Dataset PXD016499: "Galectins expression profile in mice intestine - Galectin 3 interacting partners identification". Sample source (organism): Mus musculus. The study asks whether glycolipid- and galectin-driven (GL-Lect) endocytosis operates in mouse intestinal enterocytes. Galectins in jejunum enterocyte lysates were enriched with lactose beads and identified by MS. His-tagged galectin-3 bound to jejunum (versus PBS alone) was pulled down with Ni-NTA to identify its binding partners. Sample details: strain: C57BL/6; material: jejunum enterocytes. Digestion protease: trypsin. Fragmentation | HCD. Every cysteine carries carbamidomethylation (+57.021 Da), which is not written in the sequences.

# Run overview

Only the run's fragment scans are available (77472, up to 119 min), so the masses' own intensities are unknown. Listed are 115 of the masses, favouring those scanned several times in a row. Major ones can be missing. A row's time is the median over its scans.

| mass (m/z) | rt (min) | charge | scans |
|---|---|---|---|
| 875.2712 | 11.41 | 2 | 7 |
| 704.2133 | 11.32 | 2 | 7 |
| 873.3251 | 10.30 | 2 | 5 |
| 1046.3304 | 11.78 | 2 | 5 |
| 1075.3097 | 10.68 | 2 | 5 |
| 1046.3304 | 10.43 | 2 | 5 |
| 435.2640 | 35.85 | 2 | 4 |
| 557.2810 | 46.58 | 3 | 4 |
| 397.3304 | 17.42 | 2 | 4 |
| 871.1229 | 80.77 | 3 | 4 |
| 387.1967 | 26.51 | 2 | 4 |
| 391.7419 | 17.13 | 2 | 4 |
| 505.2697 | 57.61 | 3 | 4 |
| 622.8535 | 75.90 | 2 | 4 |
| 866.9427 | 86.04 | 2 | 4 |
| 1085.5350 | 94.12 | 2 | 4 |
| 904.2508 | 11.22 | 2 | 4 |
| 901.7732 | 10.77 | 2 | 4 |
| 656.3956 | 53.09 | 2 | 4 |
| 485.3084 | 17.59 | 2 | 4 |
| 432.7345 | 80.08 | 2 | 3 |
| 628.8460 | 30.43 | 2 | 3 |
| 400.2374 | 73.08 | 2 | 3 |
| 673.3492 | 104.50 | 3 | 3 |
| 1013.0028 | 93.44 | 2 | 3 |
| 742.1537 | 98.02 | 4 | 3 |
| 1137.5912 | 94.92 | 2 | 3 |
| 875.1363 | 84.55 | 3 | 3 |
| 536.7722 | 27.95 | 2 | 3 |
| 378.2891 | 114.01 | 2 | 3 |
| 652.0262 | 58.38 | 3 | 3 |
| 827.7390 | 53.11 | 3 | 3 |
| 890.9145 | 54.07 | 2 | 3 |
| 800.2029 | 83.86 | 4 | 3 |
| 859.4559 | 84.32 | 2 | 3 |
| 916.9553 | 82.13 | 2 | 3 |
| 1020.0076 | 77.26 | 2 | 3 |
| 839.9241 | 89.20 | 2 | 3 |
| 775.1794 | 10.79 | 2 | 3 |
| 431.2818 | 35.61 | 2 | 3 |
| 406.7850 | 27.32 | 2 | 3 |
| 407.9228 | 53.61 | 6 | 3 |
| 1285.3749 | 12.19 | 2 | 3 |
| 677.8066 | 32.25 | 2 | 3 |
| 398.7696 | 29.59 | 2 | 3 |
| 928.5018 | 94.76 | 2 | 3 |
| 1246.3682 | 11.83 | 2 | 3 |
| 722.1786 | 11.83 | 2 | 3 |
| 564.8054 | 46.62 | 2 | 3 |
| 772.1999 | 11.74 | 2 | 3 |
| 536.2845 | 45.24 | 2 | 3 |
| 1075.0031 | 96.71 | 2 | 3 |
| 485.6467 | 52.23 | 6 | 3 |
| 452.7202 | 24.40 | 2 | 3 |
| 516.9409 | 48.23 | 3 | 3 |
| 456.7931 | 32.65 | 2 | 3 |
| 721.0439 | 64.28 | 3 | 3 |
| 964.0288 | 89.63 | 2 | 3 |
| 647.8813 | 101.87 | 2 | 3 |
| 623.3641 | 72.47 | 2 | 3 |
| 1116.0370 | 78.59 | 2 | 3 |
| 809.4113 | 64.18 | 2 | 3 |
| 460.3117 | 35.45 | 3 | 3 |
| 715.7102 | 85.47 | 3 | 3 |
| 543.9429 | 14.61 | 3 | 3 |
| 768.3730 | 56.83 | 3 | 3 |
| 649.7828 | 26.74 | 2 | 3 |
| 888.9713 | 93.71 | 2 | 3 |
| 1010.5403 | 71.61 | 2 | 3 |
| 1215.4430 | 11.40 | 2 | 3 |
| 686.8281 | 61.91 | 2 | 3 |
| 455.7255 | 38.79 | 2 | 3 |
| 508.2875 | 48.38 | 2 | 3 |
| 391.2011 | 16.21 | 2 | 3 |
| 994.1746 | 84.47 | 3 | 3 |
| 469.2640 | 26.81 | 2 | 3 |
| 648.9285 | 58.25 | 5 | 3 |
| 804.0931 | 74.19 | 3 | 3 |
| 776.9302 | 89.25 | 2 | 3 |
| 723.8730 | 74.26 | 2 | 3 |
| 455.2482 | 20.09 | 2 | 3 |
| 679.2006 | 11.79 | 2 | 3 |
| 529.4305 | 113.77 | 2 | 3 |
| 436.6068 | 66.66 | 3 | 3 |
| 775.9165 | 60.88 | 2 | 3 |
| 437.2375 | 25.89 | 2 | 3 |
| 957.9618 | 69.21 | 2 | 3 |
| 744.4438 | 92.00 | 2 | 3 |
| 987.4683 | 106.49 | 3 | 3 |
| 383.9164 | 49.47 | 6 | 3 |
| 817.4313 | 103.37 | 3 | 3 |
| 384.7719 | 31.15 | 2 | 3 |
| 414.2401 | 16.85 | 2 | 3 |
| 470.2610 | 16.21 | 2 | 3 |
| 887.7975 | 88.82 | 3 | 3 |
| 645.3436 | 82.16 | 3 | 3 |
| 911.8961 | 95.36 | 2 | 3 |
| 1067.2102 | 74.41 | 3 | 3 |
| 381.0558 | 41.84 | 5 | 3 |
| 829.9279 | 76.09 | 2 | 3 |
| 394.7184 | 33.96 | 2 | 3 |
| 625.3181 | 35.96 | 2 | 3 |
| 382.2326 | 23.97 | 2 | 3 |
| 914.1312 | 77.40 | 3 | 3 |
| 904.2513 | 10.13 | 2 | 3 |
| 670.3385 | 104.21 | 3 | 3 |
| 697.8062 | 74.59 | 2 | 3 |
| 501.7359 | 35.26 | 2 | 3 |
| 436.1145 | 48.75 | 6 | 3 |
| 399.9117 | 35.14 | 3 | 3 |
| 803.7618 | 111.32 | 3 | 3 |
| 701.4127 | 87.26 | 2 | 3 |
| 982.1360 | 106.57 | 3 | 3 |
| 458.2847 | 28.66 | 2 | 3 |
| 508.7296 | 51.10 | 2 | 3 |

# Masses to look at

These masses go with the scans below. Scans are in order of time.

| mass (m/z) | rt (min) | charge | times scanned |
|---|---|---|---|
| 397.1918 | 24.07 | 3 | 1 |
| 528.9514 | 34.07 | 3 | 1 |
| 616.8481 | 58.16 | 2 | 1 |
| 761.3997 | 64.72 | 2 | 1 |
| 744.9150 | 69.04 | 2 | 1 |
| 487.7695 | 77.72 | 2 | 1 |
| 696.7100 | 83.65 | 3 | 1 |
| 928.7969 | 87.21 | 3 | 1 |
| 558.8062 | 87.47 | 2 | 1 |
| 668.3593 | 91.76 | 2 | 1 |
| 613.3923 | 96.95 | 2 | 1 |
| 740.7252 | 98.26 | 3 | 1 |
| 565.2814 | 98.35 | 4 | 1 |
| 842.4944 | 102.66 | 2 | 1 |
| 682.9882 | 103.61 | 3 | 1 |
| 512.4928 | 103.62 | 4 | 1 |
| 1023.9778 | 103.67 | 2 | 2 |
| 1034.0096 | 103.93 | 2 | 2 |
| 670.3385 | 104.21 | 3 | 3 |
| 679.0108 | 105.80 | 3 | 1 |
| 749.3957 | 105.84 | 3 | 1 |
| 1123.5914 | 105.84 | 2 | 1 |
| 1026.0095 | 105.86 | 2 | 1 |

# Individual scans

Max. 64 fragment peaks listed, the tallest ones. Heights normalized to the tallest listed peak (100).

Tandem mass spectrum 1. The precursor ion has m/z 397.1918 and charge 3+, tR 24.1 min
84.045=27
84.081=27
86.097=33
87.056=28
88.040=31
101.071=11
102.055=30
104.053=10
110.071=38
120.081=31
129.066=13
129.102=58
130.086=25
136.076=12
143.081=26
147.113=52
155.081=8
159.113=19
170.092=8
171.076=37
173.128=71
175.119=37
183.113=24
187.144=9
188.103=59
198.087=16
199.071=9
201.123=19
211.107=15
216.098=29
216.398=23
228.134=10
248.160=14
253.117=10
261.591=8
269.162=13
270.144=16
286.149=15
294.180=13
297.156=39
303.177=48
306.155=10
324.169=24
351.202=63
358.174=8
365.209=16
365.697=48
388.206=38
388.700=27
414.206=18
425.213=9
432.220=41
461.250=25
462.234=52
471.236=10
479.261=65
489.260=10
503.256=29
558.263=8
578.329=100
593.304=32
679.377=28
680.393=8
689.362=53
Possible peptides:
1. SVHFSEAEQR, 0.99
Annotated peaks: y1 +R 175.119 | y2 +Q 303.177 | y3 +E 432.220 | y4 +A 503.256 | b3 +SVH 324.169 | b4 +F 471.236 | b5 +S 558.263 | y2-17 286.149 | y3-18 414.206 | b3-18 306.155 | a2 159.113 | imm(E-18) 84.045 | imm(Q) 101.071 | imm(E) 102.055 | imm(H) 110.071 | imm(F) 120.081

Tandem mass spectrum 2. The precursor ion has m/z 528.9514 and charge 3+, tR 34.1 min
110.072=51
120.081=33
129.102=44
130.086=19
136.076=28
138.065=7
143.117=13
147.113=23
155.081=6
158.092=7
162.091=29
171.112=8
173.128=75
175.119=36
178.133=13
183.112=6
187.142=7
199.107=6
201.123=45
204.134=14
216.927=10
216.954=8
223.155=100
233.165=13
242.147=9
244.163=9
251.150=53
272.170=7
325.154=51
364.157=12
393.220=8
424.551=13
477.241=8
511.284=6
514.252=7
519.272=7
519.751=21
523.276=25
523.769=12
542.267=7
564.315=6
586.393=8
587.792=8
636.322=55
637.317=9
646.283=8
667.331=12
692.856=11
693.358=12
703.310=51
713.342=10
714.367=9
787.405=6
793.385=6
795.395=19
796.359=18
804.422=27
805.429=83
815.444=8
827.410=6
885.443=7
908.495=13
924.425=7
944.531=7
Possible peptides:
1. SLLPEHIQHHFAR, 0.99
Annotated peaks: y1 +R 175.119 | y3 +FA 393.220 | y5 +HH 667.331 | y6 +Q 795.395 | y7 +I 908.495 | y8(2+) +H 523.276 | y9(2+) +E 587.792 | y10(2+) +P 636.322 | y10(3+) 424.551 | y11(2+) +L 692.856 | b2 +SL 201.123 | y1-17 158.092 | b2-18 183.112 | b9-18(2+) 519.272 | a2 173.128 | internal PEH 364.157 | internal LPEH 477.241 | imm(H) 110.072 | imm(F) 120.081 | y11(2+) M+1 693.358

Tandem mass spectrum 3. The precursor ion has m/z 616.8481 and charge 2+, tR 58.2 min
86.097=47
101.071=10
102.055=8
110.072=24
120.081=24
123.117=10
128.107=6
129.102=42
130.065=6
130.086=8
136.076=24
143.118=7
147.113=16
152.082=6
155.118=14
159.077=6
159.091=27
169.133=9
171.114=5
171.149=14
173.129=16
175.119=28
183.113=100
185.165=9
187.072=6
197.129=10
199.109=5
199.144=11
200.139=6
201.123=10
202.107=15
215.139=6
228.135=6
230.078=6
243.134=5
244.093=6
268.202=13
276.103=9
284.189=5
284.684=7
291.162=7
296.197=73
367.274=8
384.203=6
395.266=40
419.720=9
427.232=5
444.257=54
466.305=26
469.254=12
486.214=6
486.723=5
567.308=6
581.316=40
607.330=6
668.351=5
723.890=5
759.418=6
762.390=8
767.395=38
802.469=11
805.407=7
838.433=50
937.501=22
Possible peptides:
1. (+26.02)-VGIVAWHPTAR, 0.85
Annotated peaks: y1 +R 175.119 | y4 +PTA 444.257 | y5 +H 581.316 | y5(2+) 291.162 | y6 +W 767.395 | y6(2+) 384.203 | y7 +A 838.433 | y7(2+) 419.720 | y8 +V 937.501 | y8(2+) 469.254 | b2 +(+26.02)-VG 183.113 | b3 +I 296.197 | b4 +V 395.266 | b5 +A 466.305 | y4-17 427.232 | a2 155.118 | a3 268.202 | internal GI-28 143.118 | internal GI 171.114 | internal PT 199.109 | imm(L/I) 86.097 | imm(H) 110.072 | imm(W) 159.091

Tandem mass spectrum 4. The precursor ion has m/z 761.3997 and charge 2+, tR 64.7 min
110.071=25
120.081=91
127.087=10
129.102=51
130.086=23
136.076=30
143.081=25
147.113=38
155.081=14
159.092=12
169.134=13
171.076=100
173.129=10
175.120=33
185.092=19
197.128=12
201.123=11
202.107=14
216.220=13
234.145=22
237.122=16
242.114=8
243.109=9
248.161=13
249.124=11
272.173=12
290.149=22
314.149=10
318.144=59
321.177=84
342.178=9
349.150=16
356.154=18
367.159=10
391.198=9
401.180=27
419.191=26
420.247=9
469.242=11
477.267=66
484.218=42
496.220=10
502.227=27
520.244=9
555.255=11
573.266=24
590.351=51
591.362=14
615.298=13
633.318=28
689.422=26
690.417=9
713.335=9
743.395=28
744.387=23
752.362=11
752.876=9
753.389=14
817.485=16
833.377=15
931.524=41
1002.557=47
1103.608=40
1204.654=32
Possible peptides:
1. (+26.02)-SGFTTANQVLGVSSK, 0.85
Annotated peaks: y1 +K 147.113 | y2 +S 234.145 | y3 +S 321.177 | y4 +V 420.247 | y5 +G 477.267 | y6 +L 590.351 | y7 +V 689.422 | y8 +Q 817.485 | y9 +N 931.524 | y10 +A 1002.557 | y11 +T 1103.608 | y12 +T 1204.654 | b2 +(+26.02)-SG 171.076 | b3 +F 318.144 | b4 +T 419.191 | b5 +T 520.244 | b8 +ANQ 833.377 | y1-18 129.102 | y1-17 130.086 | b4-18 401.180 | b5-18 502.227 | b6-18 573.266 | a2 143.081 | a3 290.149 | a4 391.198 | internal NQ 243.109 | internal FT 249.124 | internal ANQ 314.149 | internal NQV 342.178 | imm(F) 120.081

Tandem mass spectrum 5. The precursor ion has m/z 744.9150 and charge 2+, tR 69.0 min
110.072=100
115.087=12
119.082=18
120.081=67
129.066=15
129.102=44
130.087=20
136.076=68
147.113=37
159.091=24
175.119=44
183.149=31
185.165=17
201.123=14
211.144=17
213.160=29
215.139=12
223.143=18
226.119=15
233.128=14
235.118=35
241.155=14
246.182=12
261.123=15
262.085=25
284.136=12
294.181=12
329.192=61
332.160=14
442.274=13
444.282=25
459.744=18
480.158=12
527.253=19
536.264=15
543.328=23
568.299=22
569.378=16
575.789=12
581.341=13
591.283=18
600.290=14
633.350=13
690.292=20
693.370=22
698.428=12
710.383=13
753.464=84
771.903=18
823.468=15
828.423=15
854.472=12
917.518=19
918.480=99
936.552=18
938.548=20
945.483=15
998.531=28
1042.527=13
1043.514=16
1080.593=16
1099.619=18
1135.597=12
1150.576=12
Possible peptides:
1. (+26.02)-LTLHGLQQYYVK, 0.80
Annotated peaks: y1 +K 147.113 | y2 +V 246.182 | y6 828.423 | y8 +GL 998.531 | y9 +H 1135.597 | y9(2+) 568.299 | b2 +(+26.02)-LT 241.155 | b8 917.518 | b9 +Y 1080.593 | y1-18 129.102 | y1-17 130.087 | b2-18 223.143 | a2 213.160 | imm(H) 110.072 | imm(Y) 136.076

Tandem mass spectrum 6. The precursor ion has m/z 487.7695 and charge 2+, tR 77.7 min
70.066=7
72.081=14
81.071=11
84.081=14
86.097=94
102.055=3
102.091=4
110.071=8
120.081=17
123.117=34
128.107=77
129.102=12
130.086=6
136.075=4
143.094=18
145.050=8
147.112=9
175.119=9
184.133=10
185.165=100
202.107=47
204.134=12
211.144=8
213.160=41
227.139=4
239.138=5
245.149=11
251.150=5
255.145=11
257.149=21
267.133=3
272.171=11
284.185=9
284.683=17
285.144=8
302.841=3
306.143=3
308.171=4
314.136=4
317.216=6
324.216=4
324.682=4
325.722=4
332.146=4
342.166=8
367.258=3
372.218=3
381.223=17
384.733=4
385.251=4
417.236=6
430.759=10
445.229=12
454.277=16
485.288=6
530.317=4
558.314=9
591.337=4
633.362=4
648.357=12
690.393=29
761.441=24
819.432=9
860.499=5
Possible peptides:
1. (+42.01)-LEGFTLPR, 0.75
Annotated peaks: y1 +R 175.119 | y2 +P 272.171 | y3 +L 385.251 | y6 +GFT 690.393 | y7 +E 819.432 | b2 +(+42.01)-LE 285.144 | b3 +G 342.166 | y2-17 255.145 | b2-18 267.133 | a1 128.107 | a2 257.149 | internal GFT 306.143 | imm(P) 70.066 | imm(L/I) 86.097 | imm(E) 102.055 | imm(F) 120.081

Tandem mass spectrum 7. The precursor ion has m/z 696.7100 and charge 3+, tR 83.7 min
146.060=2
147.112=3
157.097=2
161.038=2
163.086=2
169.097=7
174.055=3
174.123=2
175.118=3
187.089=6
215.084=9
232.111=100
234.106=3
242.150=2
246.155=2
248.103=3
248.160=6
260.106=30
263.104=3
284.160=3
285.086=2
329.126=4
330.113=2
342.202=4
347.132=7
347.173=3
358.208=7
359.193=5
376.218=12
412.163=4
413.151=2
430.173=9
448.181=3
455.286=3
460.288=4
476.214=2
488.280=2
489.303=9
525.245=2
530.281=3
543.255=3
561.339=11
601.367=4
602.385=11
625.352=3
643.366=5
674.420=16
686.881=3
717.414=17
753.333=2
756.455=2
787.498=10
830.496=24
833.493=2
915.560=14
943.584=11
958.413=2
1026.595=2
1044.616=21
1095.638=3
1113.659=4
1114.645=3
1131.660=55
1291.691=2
Possible peptides:
1. VLAFHYILDNDSVIEIAR, 0.60
Annotated peaks: y1 +R 175.118 | y2 +A 246.155 | y4 +EI 488.280 | y5 +I 601.367 | y6-17(2+) 342.202
Looks chimeric with: CVSTLLDLIQTK/2 at m/z 695.89, with y1 147.112 | y2 248.160 | b2 260.106 | y3 376.218 | y4 489.303 | y5 602.385 | y6 717.414 | y7 830.496 | y8 943.584 | y10 1131.660

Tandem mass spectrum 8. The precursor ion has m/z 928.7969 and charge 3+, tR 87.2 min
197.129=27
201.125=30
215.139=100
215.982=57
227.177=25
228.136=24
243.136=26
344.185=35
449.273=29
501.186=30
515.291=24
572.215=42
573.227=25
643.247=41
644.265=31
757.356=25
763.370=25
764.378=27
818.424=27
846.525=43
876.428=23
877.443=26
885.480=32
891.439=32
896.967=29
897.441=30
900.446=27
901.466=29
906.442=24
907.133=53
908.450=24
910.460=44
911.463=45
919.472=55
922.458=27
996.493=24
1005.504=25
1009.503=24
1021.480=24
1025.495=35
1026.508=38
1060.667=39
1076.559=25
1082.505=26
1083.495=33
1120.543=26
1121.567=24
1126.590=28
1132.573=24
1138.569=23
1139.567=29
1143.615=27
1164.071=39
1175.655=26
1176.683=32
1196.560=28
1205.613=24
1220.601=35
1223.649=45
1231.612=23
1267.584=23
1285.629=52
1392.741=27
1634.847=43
Possible peptides:
1. TIELSDDDFLGECEVTLGQIVSSKK with an M+1 precursor, 0.90
Annotated peaks: y4 449.273 | y15 1634.847 | y18(2+) +DFL 1005.504 | y20(2+) +DD 1120.543 | y21(2+) +S 1164.071 | y22(2+) +L 1220.601 | b2 +TI 215.139 | b3 +E 344.185 | b2-18 197.129 | prec-18(3+) 922.458

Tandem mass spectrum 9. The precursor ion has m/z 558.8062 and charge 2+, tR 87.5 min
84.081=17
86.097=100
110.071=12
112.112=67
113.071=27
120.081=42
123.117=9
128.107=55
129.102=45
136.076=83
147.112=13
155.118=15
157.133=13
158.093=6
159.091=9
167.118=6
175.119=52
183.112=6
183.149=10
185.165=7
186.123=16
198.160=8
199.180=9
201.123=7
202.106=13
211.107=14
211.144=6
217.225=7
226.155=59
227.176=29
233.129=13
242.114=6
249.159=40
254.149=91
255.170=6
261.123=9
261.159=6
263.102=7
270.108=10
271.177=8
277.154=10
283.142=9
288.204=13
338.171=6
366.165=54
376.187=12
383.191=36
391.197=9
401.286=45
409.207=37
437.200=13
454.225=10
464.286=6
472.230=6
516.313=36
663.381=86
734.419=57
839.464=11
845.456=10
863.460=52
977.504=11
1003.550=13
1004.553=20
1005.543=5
Possible peptides:
1. (+26.02)-INEAFDLLR, 0.90
Annotated peaks: y1 +R 175.119 | y2 +L 288.204 | y3 +L 401.286 | y4 +D 516.313 | y5 +F 663.381 | y6 +A 734.419 | y7 +E 863.460 | y8 +N 977.504 | b2 +(+26.02)-IN 254.149 | b3 +E 383.191 | b4 +A 454.225 | y1-17 158.093 | y2-17 271.177 | y7-18 845.456 | b3-17 366.165 | b4-17 437.200 | a1 112.112 | a2 226.155 | internal LL-28 199.180 | internal LL 227.176 | internal FD 263.102 | internal FDL 376.187 | imm(L/I) 86.097 | imm(F) 120.081

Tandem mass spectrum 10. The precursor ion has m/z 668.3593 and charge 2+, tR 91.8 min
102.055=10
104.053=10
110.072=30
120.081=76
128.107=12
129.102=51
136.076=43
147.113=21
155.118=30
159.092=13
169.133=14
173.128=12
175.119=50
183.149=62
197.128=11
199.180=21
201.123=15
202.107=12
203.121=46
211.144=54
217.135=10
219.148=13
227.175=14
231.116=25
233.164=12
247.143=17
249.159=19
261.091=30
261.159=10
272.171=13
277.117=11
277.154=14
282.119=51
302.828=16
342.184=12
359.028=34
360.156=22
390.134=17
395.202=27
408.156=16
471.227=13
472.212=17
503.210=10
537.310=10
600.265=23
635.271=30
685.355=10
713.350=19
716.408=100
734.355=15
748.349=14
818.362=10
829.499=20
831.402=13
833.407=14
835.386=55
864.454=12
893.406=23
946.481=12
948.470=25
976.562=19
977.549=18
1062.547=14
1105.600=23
Possible peptides:
1. VMEFLPSLFPR, 0.99
Annotated peaks: y1 +R 175.119 | y2 +P 272.171 | y6 716.408 | y7 +L 829.499 | y8 +F 976.562 | y9 +E 1105.600 | b2 +VM 231.116 | b3 +E 360.156 | a2 203.121 | internal MEF 408.156 | imm(E) 102.055 | imm(M) 104.053 | imm(F) 120.081
Looks chimeric with: GSHIPENTGIPLMEELISIYCHR/4 at m/z 667.33, with b3 282.119 | b4 395.202 | y4 635.271 | y6 835.386 | b9 893.406 | y7 948.470

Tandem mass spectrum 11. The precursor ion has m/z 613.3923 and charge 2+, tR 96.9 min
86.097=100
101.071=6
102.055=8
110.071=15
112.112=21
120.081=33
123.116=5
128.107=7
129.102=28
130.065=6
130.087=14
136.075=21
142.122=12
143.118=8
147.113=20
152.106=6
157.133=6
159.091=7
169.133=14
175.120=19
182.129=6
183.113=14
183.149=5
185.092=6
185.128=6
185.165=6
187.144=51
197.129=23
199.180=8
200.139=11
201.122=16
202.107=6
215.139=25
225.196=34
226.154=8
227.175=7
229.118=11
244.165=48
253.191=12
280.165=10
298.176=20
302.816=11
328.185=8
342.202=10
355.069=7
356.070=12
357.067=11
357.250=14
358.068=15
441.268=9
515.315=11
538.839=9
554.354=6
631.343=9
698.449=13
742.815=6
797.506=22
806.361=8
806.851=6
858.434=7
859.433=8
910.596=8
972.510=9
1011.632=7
Possible peptides:
1. LTTLVDLLLPK, 0.99
Annotated peaks: y1 +K 147.113 | y2 +P 244.165 | y3 +L 357.250 | y6 +DLL 698.449 | y7 +V 797.506 | y8 +L 910.596 | y9 +T 1011.632 | b2 +LT 215.139 | y1-18 129.102 | y1-17 130.087 | y2-18 226.154 | b2-18 197.129 | b3-18 298.176 | a2 187.144 | internal LVD 328.185 | internal DLL 342.202 | internal LVDL 441.268 | imm(L/I) 86.097

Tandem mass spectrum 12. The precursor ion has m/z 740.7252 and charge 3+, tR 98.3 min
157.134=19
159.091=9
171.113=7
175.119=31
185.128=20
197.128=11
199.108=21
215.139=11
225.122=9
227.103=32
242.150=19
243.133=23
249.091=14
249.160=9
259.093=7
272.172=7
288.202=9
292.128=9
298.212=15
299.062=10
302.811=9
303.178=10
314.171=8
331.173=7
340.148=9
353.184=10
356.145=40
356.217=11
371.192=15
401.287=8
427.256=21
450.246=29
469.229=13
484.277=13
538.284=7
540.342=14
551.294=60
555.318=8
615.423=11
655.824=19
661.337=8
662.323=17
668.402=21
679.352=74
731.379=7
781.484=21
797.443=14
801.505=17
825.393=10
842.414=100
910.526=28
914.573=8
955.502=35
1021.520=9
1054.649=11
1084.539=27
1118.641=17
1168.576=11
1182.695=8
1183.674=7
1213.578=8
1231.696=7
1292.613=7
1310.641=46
Possible peptides:
1. ALLELQLEPEELYQTFQR, 0.50
2. ALLELQLEPEEIYQTFQR, 0.50
Leucine and isoleucine cannot be told apart here.
Annotated peaks, taking the likeliest candidate: y1 +R 175.119 | y2 +Q 303.178 | y3 +F 450.246 | y4 +T 551.294 | y5 +Q 679.352 | y6 +Y 842.414 | y7 +L 955.502 | y8 +E 1084.539 | y9 +E 1213.578 | y10 +P 1310.641 | y10(2+) 655.824 | b2 +AL 185.128 | b3 +L 298.212 | b4 +E 427.256 | b5 +L 540.342 | b6 +Q 668.402 | b7 +L 781.484 | b8 +E 910.526 | y5-18 661.337 | y5-17 662.323 | y5-18(2+) 331.173 | y6-17 825.393 | y10-18 1292.613 | a2 157.134 | internal EP-28 199.108 | internal LE-28 215.139 | internal LE-18 225.122 | internal EP 227.103 | internal LQ 242.150 | internal LE 243.133 | internal EE 259.093 | internal YQ 292.128 | internal ELQ-18 353.184 | internal EPE 356.145 | internal LLE 356.217 | internal ELQ 371.192 | internal LEPE 469.229 | internal LELQ 484.277

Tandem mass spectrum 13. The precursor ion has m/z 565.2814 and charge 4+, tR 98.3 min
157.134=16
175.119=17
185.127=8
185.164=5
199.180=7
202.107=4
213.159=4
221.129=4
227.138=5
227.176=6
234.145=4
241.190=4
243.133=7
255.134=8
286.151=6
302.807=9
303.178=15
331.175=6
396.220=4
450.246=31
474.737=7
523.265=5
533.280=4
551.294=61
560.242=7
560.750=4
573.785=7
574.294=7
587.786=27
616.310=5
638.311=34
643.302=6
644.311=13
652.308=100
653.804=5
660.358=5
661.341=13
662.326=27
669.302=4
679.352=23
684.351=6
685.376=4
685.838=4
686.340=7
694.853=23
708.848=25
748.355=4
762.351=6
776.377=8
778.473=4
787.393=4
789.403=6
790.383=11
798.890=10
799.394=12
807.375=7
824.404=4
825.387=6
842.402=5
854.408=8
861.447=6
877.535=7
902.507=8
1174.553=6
Possible peptides:
1. ALLELQLEPEELYQTFQR, carrying a calcium ion in place of two protons (+37.947 Da) at an undetermined site, 0.20
2. ALLELQLEPEEIYQTFQR, carrying a calcium ion in place of two protons (+37.947 Da) at an undetermined site, 0.20
Leucine and isoleucine cannot be told apart here.
Annotated peaks, taking the likeliest candidate: y1 +R 175.119 | y2 +Q 303.178 | y3 +F 450.246 | y4 +T 551.294 | y5 +Q 679.352 | b2 +AL 185.127 | y2-17 286.151 | y4-18 533.280 | y5-18 661.341 | y5-17 662.326 | y5-18(2+) 331.175 | y6-18 824.404 | y6-17 825.387 | a2 157.134

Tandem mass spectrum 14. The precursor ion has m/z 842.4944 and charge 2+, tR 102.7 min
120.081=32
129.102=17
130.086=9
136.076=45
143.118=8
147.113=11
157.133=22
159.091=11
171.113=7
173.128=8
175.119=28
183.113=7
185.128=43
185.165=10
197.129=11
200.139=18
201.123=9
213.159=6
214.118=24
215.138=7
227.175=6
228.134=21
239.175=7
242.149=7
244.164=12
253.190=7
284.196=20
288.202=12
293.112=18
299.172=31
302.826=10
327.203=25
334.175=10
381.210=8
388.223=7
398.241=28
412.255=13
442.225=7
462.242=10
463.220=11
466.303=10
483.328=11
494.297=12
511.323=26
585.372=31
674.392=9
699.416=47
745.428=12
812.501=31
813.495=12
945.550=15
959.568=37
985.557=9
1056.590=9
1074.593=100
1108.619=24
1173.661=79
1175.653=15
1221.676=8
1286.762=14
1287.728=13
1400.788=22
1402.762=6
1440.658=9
Possible peptides:
1. ALVNLVDFINPSIIR, 0.99
Annotated peaks: y1 +R 175.119 | y2 +I 288.202 | y5 +PSI 585.372 | y6 +N 699.416 | y7 +I 812.501 | y8 +F 959.568 | y9 +D 1074.593 | y10 +V 1173.661 | y11 +L 1286.762 | y12 +N 1400.788 | b2 +AL 185.128 | b3 +V 284.196 | b4 +N 398.241 | b5 +L 511.323 | b9 985.557 | y9-18 1056.590 | b4-17 381.210 | b5-17 494.297 | a2 157.133 | a5 483.328 | internal SI-28 173.128 | internal SI-18 183.113 | internal LV-28 185.165 | internal NL-28 200.139 | internal SI 201.123 | internal LV 213.159 | internal VN 214.118 | internal II 227.175 | internal NL 228.134 | internal LVN 327.203 | imm(F) 120.081

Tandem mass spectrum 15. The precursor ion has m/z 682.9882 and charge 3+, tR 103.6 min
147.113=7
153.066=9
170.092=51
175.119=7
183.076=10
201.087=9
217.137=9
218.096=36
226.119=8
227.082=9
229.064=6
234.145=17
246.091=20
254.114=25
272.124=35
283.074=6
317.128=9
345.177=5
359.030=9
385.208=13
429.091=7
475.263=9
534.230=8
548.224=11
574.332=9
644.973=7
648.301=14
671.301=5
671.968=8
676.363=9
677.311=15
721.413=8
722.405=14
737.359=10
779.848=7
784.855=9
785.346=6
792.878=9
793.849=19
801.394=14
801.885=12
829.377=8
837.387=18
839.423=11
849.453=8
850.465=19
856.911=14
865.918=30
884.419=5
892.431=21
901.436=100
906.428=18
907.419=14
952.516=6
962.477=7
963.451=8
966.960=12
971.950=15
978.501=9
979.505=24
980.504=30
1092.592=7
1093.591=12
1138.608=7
Possible peptides:
1. NMAEQIIQEIYSQVQSK and a calcium ion in place of two protons (+37.947 Da), position not fixed by the fragments, 0.90
Annotated peaks: y1 +K 147.113 | y2 +S 234.145 | y6 676.363 | y7 +Y 839.423 | y8 +I 952.516 | y12(2+) 737.359 | y13(2+) +Q 801.394 | y14(2+) +E 865.918 | y15(2+) +A 901.436 | y16(2+) +M 966.960 | y16(3+) 644.973 | b2 +NM 246.091 | b3 +A 317.128 | y3-17 345.177 | y13-17(2+) 792.878 | y14-18(2+) 856.911 | y15-18(2+) 892.431 | b2-17 229.064 | a2 218.096 | prec-17(3+) 677.311

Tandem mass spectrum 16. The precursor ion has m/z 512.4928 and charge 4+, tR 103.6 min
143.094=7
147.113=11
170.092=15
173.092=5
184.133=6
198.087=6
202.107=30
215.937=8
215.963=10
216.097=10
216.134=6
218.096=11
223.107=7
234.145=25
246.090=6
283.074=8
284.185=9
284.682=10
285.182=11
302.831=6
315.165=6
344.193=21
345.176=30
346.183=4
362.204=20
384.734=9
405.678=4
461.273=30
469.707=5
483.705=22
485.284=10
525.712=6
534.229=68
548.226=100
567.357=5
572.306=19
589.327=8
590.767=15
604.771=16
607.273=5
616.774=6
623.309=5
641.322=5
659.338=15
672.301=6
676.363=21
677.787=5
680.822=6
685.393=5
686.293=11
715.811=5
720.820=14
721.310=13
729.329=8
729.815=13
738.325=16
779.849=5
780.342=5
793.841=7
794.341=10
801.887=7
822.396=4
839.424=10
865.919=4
The same neutral mass as scan 15, in a different charge state and at about the same time. Shared peaks include scan 15's b2, y1, y2, y6, y7 and y14(2+).
Possible peptides:
1. NMAEQIIQEIYSQVQSK + a calcium ion in place of two protons (+37.947 Da) (site open), 0.90
Annotated peaks: y1 +K 147.113 | y2 +S 234.145 | y3 +Q 362.204 | y4 +V 461.273 | y5 +Q 589.327 | y6 +S 676.363 | y7 +Y 839.424 | y11(2+) 680.822 | y14(2+) +EQI 865.919 | b2 +NM 246.090 | y2-18 216.134 | y3-18 344.193 | y3-17 345.176 | y3-17(2+) 173.092 | y5-17 572.306 | y6-17 659.338 | y7-17 822.396 | a2 218.096 | internal SQV 315.165

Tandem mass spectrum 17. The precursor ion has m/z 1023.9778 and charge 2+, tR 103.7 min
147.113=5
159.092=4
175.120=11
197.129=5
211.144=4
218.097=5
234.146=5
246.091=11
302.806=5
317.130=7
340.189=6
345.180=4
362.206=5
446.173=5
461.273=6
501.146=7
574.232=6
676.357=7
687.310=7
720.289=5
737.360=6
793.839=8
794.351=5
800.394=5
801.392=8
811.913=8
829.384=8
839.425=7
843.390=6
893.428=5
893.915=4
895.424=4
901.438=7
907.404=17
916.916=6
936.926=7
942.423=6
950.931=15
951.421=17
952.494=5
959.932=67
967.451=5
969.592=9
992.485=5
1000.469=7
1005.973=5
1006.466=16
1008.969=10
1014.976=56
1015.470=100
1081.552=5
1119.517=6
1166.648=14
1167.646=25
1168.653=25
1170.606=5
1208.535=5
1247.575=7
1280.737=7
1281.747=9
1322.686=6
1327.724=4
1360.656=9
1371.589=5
The same neutral mass as scan 16, in a different charge state and at about the same time. The peaks in common include that scan's b2, y1, y2, y3, y4, y6 and y7.
Possible peptides:
1. NMAEQIIQEIYSQVQSK with a calcium ion in place of two protons (+37.947 Da) (unlocalised), 0.90
Annotated peaks: y1 +K 147.113 | y2 +S 234.146 | y3 +Q 362.206 | y4 +V 461.273 | y6 +SQ 676.357 | y7 +Y 839.425 | y8 +I 952.494 | y9 +E(+37.95) 1119.517 | y10 +Q 1247.575 | y11 +I 1360.656 | y12(2+) +I 737.360 | y13(2+) +Q 801.392 | y15(2+) +AE 901.438 | b2 +NM 246.091 | b3 +A 317.130 | b4 +E 446.173 | b5 +Q 574.232 | b6 +I 687.310 | b7 +I 800.394 | b10 +QE(+37.95)I 1208.535 | b11 +Y 1371.589 | y3-17 345.180 | a2 218.097 | prec-18(2+) 1014.976 | prec-17(2+) 1015.470

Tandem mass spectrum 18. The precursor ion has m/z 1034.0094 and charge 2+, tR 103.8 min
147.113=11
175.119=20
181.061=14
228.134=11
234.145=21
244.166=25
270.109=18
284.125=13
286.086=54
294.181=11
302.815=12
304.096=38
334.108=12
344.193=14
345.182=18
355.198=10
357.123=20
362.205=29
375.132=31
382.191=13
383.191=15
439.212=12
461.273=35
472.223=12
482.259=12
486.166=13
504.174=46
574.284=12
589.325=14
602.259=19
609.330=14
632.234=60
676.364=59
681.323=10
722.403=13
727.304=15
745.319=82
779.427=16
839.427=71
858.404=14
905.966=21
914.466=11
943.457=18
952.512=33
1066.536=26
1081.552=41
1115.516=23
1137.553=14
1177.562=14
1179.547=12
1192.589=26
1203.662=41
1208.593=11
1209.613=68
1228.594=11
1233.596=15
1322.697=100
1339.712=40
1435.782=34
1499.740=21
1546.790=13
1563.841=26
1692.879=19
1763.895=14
Compared with scan 15, the neutral mass is about 20.06 Da heavier. The peaks in common include scan 15's y1, y2, y6, y7 and y8.
Possible peptides:
1. (+42.01)-NM(+15.99)AEQIIQEIYSQVQSK, 0.85
Annotated peaks: y1 +K 147.113 | y2 +S 234.145 | y3 +Q 362.205 | y4 +V 461.273 | y5 +Q 589.325 | y6 +S 676.364 | y7 +Y 839.427 | y8 +I 952.512 | y9 +E 1081.552 | y10 +Q 1209.613 | y11 +I 1322.697 | y12 +I 1435.782 | y13 +Q 1563.841 | y14 +E 1692.879 | b2 +(+42.01)-NM(+15.99) 304.096 | b3 +A 375.132 | b4 +E 504.174 | b5 +Q 632.234 | b6 +I 745.319 | b7 +I 858.404 | b9 +QE 1115.516 | b10 +I 1228.594 | y3-18 344.193 | y3-17 345.182 | y10-17 1192.589 | b2-18 286.086 | b3-18 357.123 | b4-18 486.166 | b6-64 681.323 | b6-18 727.304 | internal QV 228.134

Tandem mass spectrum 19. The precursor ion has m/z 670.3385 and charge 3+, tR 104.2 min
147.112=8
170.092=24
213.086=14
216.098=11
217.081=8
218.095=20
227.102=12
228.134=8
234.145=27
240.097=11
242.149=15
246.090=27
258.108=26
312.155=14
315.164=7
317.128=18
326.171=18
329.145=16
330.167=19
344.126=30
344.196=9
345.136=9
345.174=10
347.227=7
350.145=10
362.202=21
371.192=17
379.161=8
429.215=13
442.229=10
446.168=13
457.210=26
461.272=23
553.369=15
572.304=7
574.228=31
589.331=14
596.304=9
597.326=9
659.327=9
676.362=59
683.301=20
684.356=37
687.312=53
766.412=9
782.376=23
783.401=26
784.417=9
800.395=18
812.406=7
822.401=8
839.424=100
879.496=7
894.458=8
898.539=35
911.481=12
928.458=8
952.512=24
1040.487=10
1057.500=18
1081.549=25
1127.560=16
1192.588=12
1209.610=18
Compared with scan 17, the neutral mass is about 37.95 Da lighter. Recurring here: that scan's b7, y1, y2, y3, y4, y6, y7 and y8. Shifted by that mass: that scan's y9 to 1081.549, y10 to 1209.610.
Possible peptides:
1. NMAEQIIQEIYSQVQSK, 0.99
Annotated peaks: y1 +K 147.112 | y2 +S 234.145 | y3 +Q 362.202 | y4 +V 461.272 | y5 +Q 589.331 | y6 +S 676.362 | y7 +Y 839.424 | y8 +I 952.512 | y9 +E 1081.549 | y10 +Q 1209.610 | b2 +NM 246.090 | b3 +A 317.128 | b4 +E 446.168 | b5 +Q 574.228 | b6 +I 687.312 | b7 +I 800.395 | b8 +Q 928.458 | b9 +E 1057.500 | y3-18 344.196 | y3-17 345.174 | y5-17 572.304 | y7-17 822.401 | y10-17 1192.588 | y10-18(2+) 596.304 | a2 218.095 | internal SQ 216.098 | internal QV 228.134 | internal EQ-18 240.097 | internal QI 242.149 | internal EQ 258.108 | internal SQV 315.164 | internal AEQ 329.145 | internal EQI 371.192 | internal YSQ 379.161 | internal AEQI 442.229

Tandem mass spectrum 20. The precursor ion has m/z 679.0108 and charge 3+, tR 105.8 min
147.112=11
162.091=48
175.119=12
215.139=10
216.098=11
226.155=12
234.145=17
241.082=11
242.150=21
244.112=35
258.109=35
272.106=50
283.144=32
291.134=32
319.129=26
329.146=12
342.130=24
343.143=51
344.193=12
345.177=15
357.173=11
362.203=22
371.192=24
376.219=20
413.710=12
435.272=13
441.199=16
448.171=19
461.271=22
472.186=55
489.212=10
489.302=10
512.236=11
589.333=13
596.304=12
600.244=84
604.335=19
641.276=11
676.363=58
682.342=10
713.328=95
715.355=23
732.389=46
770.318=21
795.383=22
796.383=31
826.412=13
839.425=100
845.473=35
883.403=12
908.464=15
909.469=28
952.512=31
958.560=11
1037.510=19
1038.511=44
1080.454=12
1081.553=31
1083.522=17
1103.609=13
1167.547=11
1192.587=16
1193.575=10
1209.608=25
Against scan 19, the neutral mass is about 26.02 Da heavier. Shared peaks include that scan's y3, y4, y5, y6, y7, y8, y9 and y10. Moved by the same mass: scan 19's b2 to 272.106, b3 to 343.143, b4 to 472.186, b5 to 600.244, b6 to 713.328.
Possible peptides:
1. (+26.02)-NMAEQIIQEIYSQVQSK, 0.90
Annotated peaks: y1 +K 147.112 | y2 +S 234.145 | y3 +Q 362.203 | y4 +V 461.271 | y5 +Q 589.333 | y6 +S 676.363 | y7 +Y 839.425 | y8 +I 952.512 | y9 +E 1081.553 | y10 +Q 1209.608 | b2 +(+26.02)-NM 272.106 | b3 +A 343.143 | b4 +E 472.186 | b5 +Q 600.244 | b6 +I 713.328 | b7 +I 826.412 | b9 +QE 1083.522 | y3-18 344.193 | y3-17 345.177 | y10-17 1192.587 | y10-18(2+) 596.304 | a2 244.112 | internal SQ 216.098 | internal QI 242.150 | internal EQ 258.109 | internal AEQ 329.146 | internal EQI 371.192

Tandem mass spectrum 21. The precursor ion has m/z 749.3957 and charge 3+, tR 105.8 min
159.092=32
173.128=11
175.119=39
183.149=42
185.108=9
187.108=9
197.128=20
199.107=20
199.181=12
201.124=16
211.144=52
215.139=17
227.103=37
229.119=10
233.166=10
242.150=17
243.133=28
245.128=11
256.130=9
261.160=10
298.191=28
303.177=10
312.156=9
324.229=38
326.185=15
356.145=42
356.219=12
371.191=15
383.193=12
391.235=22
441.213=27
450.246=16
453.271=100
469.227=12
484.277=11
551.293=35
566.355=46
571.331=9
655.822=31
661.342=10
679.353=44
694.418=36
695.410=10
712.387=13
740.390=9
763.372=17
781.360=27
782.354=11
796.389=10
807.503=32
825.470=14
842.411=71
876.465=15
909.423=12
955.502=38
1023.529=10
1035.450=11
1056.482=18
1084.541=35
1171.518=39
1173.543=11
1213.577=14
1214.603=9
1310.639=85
Possible peptides:
1. (+26.02)-ALLELQLEPEELYQTFQR, 0.45
2. (+26.02)-ALLELQLEPEEIYQTFQR, 0.45
Leucine and isoleucine cannot be told apart here.
Annotated peaks, taking the likeliest candidate: y1 +R 175.119 | y2 +Q 303.177 | y3 +F 450.246 | y4 +T 551.293 | y5 +Q 679.353 | y6 +Y 842.411 | y7 +L 955.502 | y8 +E 1084.541 | y9 +E 1213.577 | y10 +P 1310.639 | y10(2+) 655.822 | b2 +(+26.02)-AL 211.144 | b3 +L 324.229 | b4 +E 453.271 | b5 +L 566.355 | b6 +Q 694.418 | b7 +L 807.503 | y5-18 661.342 | a2 183.149 | internal EP-28 199.107 | internal LE-28 215.139 | internal EP 227.103 | internal LQ 242.150 | internal LE 243.133 | internal EPE 356.145 | internal LLE 356.219 | internal ELQ 371.191 | internal LEPE 469.227 | internal LELQ 484.277

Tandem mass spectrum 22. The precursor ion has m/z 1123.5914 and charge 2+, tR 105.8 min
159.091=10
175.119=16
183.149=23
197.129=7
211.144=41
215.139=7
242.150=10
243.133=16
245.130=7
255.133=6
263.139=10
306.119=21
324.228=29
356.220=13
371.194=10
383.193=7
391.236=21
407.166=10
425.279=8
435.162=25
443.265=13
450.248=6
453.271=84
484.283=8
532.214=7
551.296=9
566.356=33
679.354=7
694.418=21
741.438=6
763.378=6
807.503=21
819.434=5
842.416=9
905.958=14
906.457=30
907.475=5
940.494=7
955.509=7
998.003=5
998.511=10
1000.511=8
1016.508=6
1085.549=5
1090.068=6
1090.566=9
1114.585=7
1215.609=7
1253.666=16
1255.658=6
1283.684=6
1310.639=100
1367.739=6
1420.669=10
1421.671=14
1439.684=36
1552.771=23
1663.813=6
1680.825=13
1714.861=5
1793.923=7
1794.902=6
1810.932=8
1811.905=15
Possible peptides:
1. (+26.02)-ALLELQLEPEELYQTFQR, 0.45
2. (+26.02)-ALLELQLEPEEIYQTFQR, 0.45
Leucine and isoleucine cannot be told apart here.
Annotated peaks, taking the likeliest candidate: y1 +R 175.119 | y3 +FQ 450.248 | y4 +T 551.296 | y5 +Q 679.354 | y6 +Y 842.416 | y7 +L 955.509 | y10 +PEE 1310.639 | y11 +E 1439.684 | y12 +L 1552.771 | y13 +Q 1680.825 | y14 +L 1793.923 | b2 +(+26.02)-AL 211.144 | b3 +L 324.228 | b4 +E 453.271 | b5 +L 566.356 | b6 +Q 694.418 | b7 +L 807.503 | y11-18 1421.671 | y13-17 1663.813 | a2 183.149 | a4 425.279 | prec-18(2+) 1114.585 | internal LE-28 215.139 | internal LQ 242.150 | internal LE 243.133 | internal LLE 356.220 | internal ELQ 371.194

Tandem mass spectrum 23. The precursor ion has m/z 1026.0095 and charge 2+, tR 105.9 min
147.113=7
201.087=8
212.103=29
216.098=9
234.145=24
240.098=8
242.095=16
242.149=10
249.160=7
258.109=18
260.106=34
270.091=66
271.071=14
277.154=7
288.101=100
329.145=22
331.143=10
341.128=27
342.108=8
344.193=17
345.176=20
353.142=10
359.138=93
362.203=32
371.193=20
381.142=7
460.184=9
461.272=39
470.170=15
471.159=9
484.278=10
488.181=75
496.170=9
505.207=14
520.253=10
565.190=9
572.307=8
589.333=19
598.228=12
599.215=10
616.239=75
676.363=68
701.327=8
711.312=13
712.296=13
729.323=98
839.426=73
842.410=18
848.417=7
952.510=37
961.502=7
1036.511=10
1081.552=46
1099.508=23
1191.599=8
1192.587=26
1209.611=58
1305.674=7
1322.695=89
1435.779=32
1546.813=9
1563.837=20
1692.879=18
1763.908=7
Possible peptides: unidentified

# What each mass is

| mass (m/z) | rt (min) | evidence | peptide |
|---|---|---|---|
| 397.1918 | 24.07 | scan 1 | SVHFSEAEQR |
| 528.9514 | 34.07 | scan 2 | SLLPEHIQHHFAR |
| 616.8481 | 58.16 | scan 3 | (+26.02)-VGIVAWHPTAR |
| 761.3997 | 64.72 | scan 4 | (+26.02)-SGFTTANQVLGVSSK |
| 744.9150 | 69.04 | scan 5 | (+26.02)-LTLHGLQQYYVK (uncertain) |
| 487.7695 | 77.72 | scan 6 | (+42.01)-LEGFTLPR (uncertain) |
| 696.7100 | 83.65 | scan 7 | VLAFHYILDNDSVIEIAR (uncertain) |
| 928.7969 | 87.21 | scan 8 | TIELSDDDFLGECEVTLGQIVSSKK with an M+1 precursor |
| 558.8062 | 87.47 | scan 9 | (+26.02)-INEAFDLLR |
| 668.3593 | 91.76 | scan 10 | VMEFLPSLFPR |
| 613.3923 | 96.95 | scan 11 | LTTLVDLLLPK |
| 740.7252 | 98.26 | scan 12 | ALLELQLEPEELYQTFQR (I or L uncertain) |
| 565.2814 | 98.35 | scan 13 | ALLELQLEPEELYQTFQR with a calcium ion in place of two protons (+37.947 Da); the site is not settled (only a guess) |
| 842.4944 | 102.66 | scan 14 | ALVNLVDFINPSIIR |
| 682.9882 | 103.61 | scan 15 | NMAEQIIQEIYSQVQSK + a calcium ion in place of two protons (+37.947 Da) (site open) |
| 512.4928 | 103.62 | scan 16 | NMAEQIIQEIYSQVQSK with a calcium ion in place of two protons (+37.947 Da); the site is not settled |
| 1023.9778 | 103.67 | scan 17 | NMAEQIIQEIYSQVQSK with a calcium ion in place of two protons (+37.947 Da) (unlocalised) |
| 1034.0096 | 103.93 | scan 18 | (+42.01)-NM(+15.99)AEQIIQEIYSQVQSK |
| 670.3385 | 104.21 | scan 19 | NMAEQIIQEIYSQVQSK |
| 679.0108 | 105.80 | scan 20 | (+26.02)-NMAEQIIQEIYSQVQSK |
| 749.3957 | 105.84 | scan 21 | (+26.02)-ALLELQLEPEELYQTFQR (I or L uncertain) |
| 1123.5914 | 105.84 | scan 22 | (+26.02)-ALLELQLEPEELYQTFQR (I or L uncertain) |
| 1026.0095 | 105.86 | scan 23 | no label |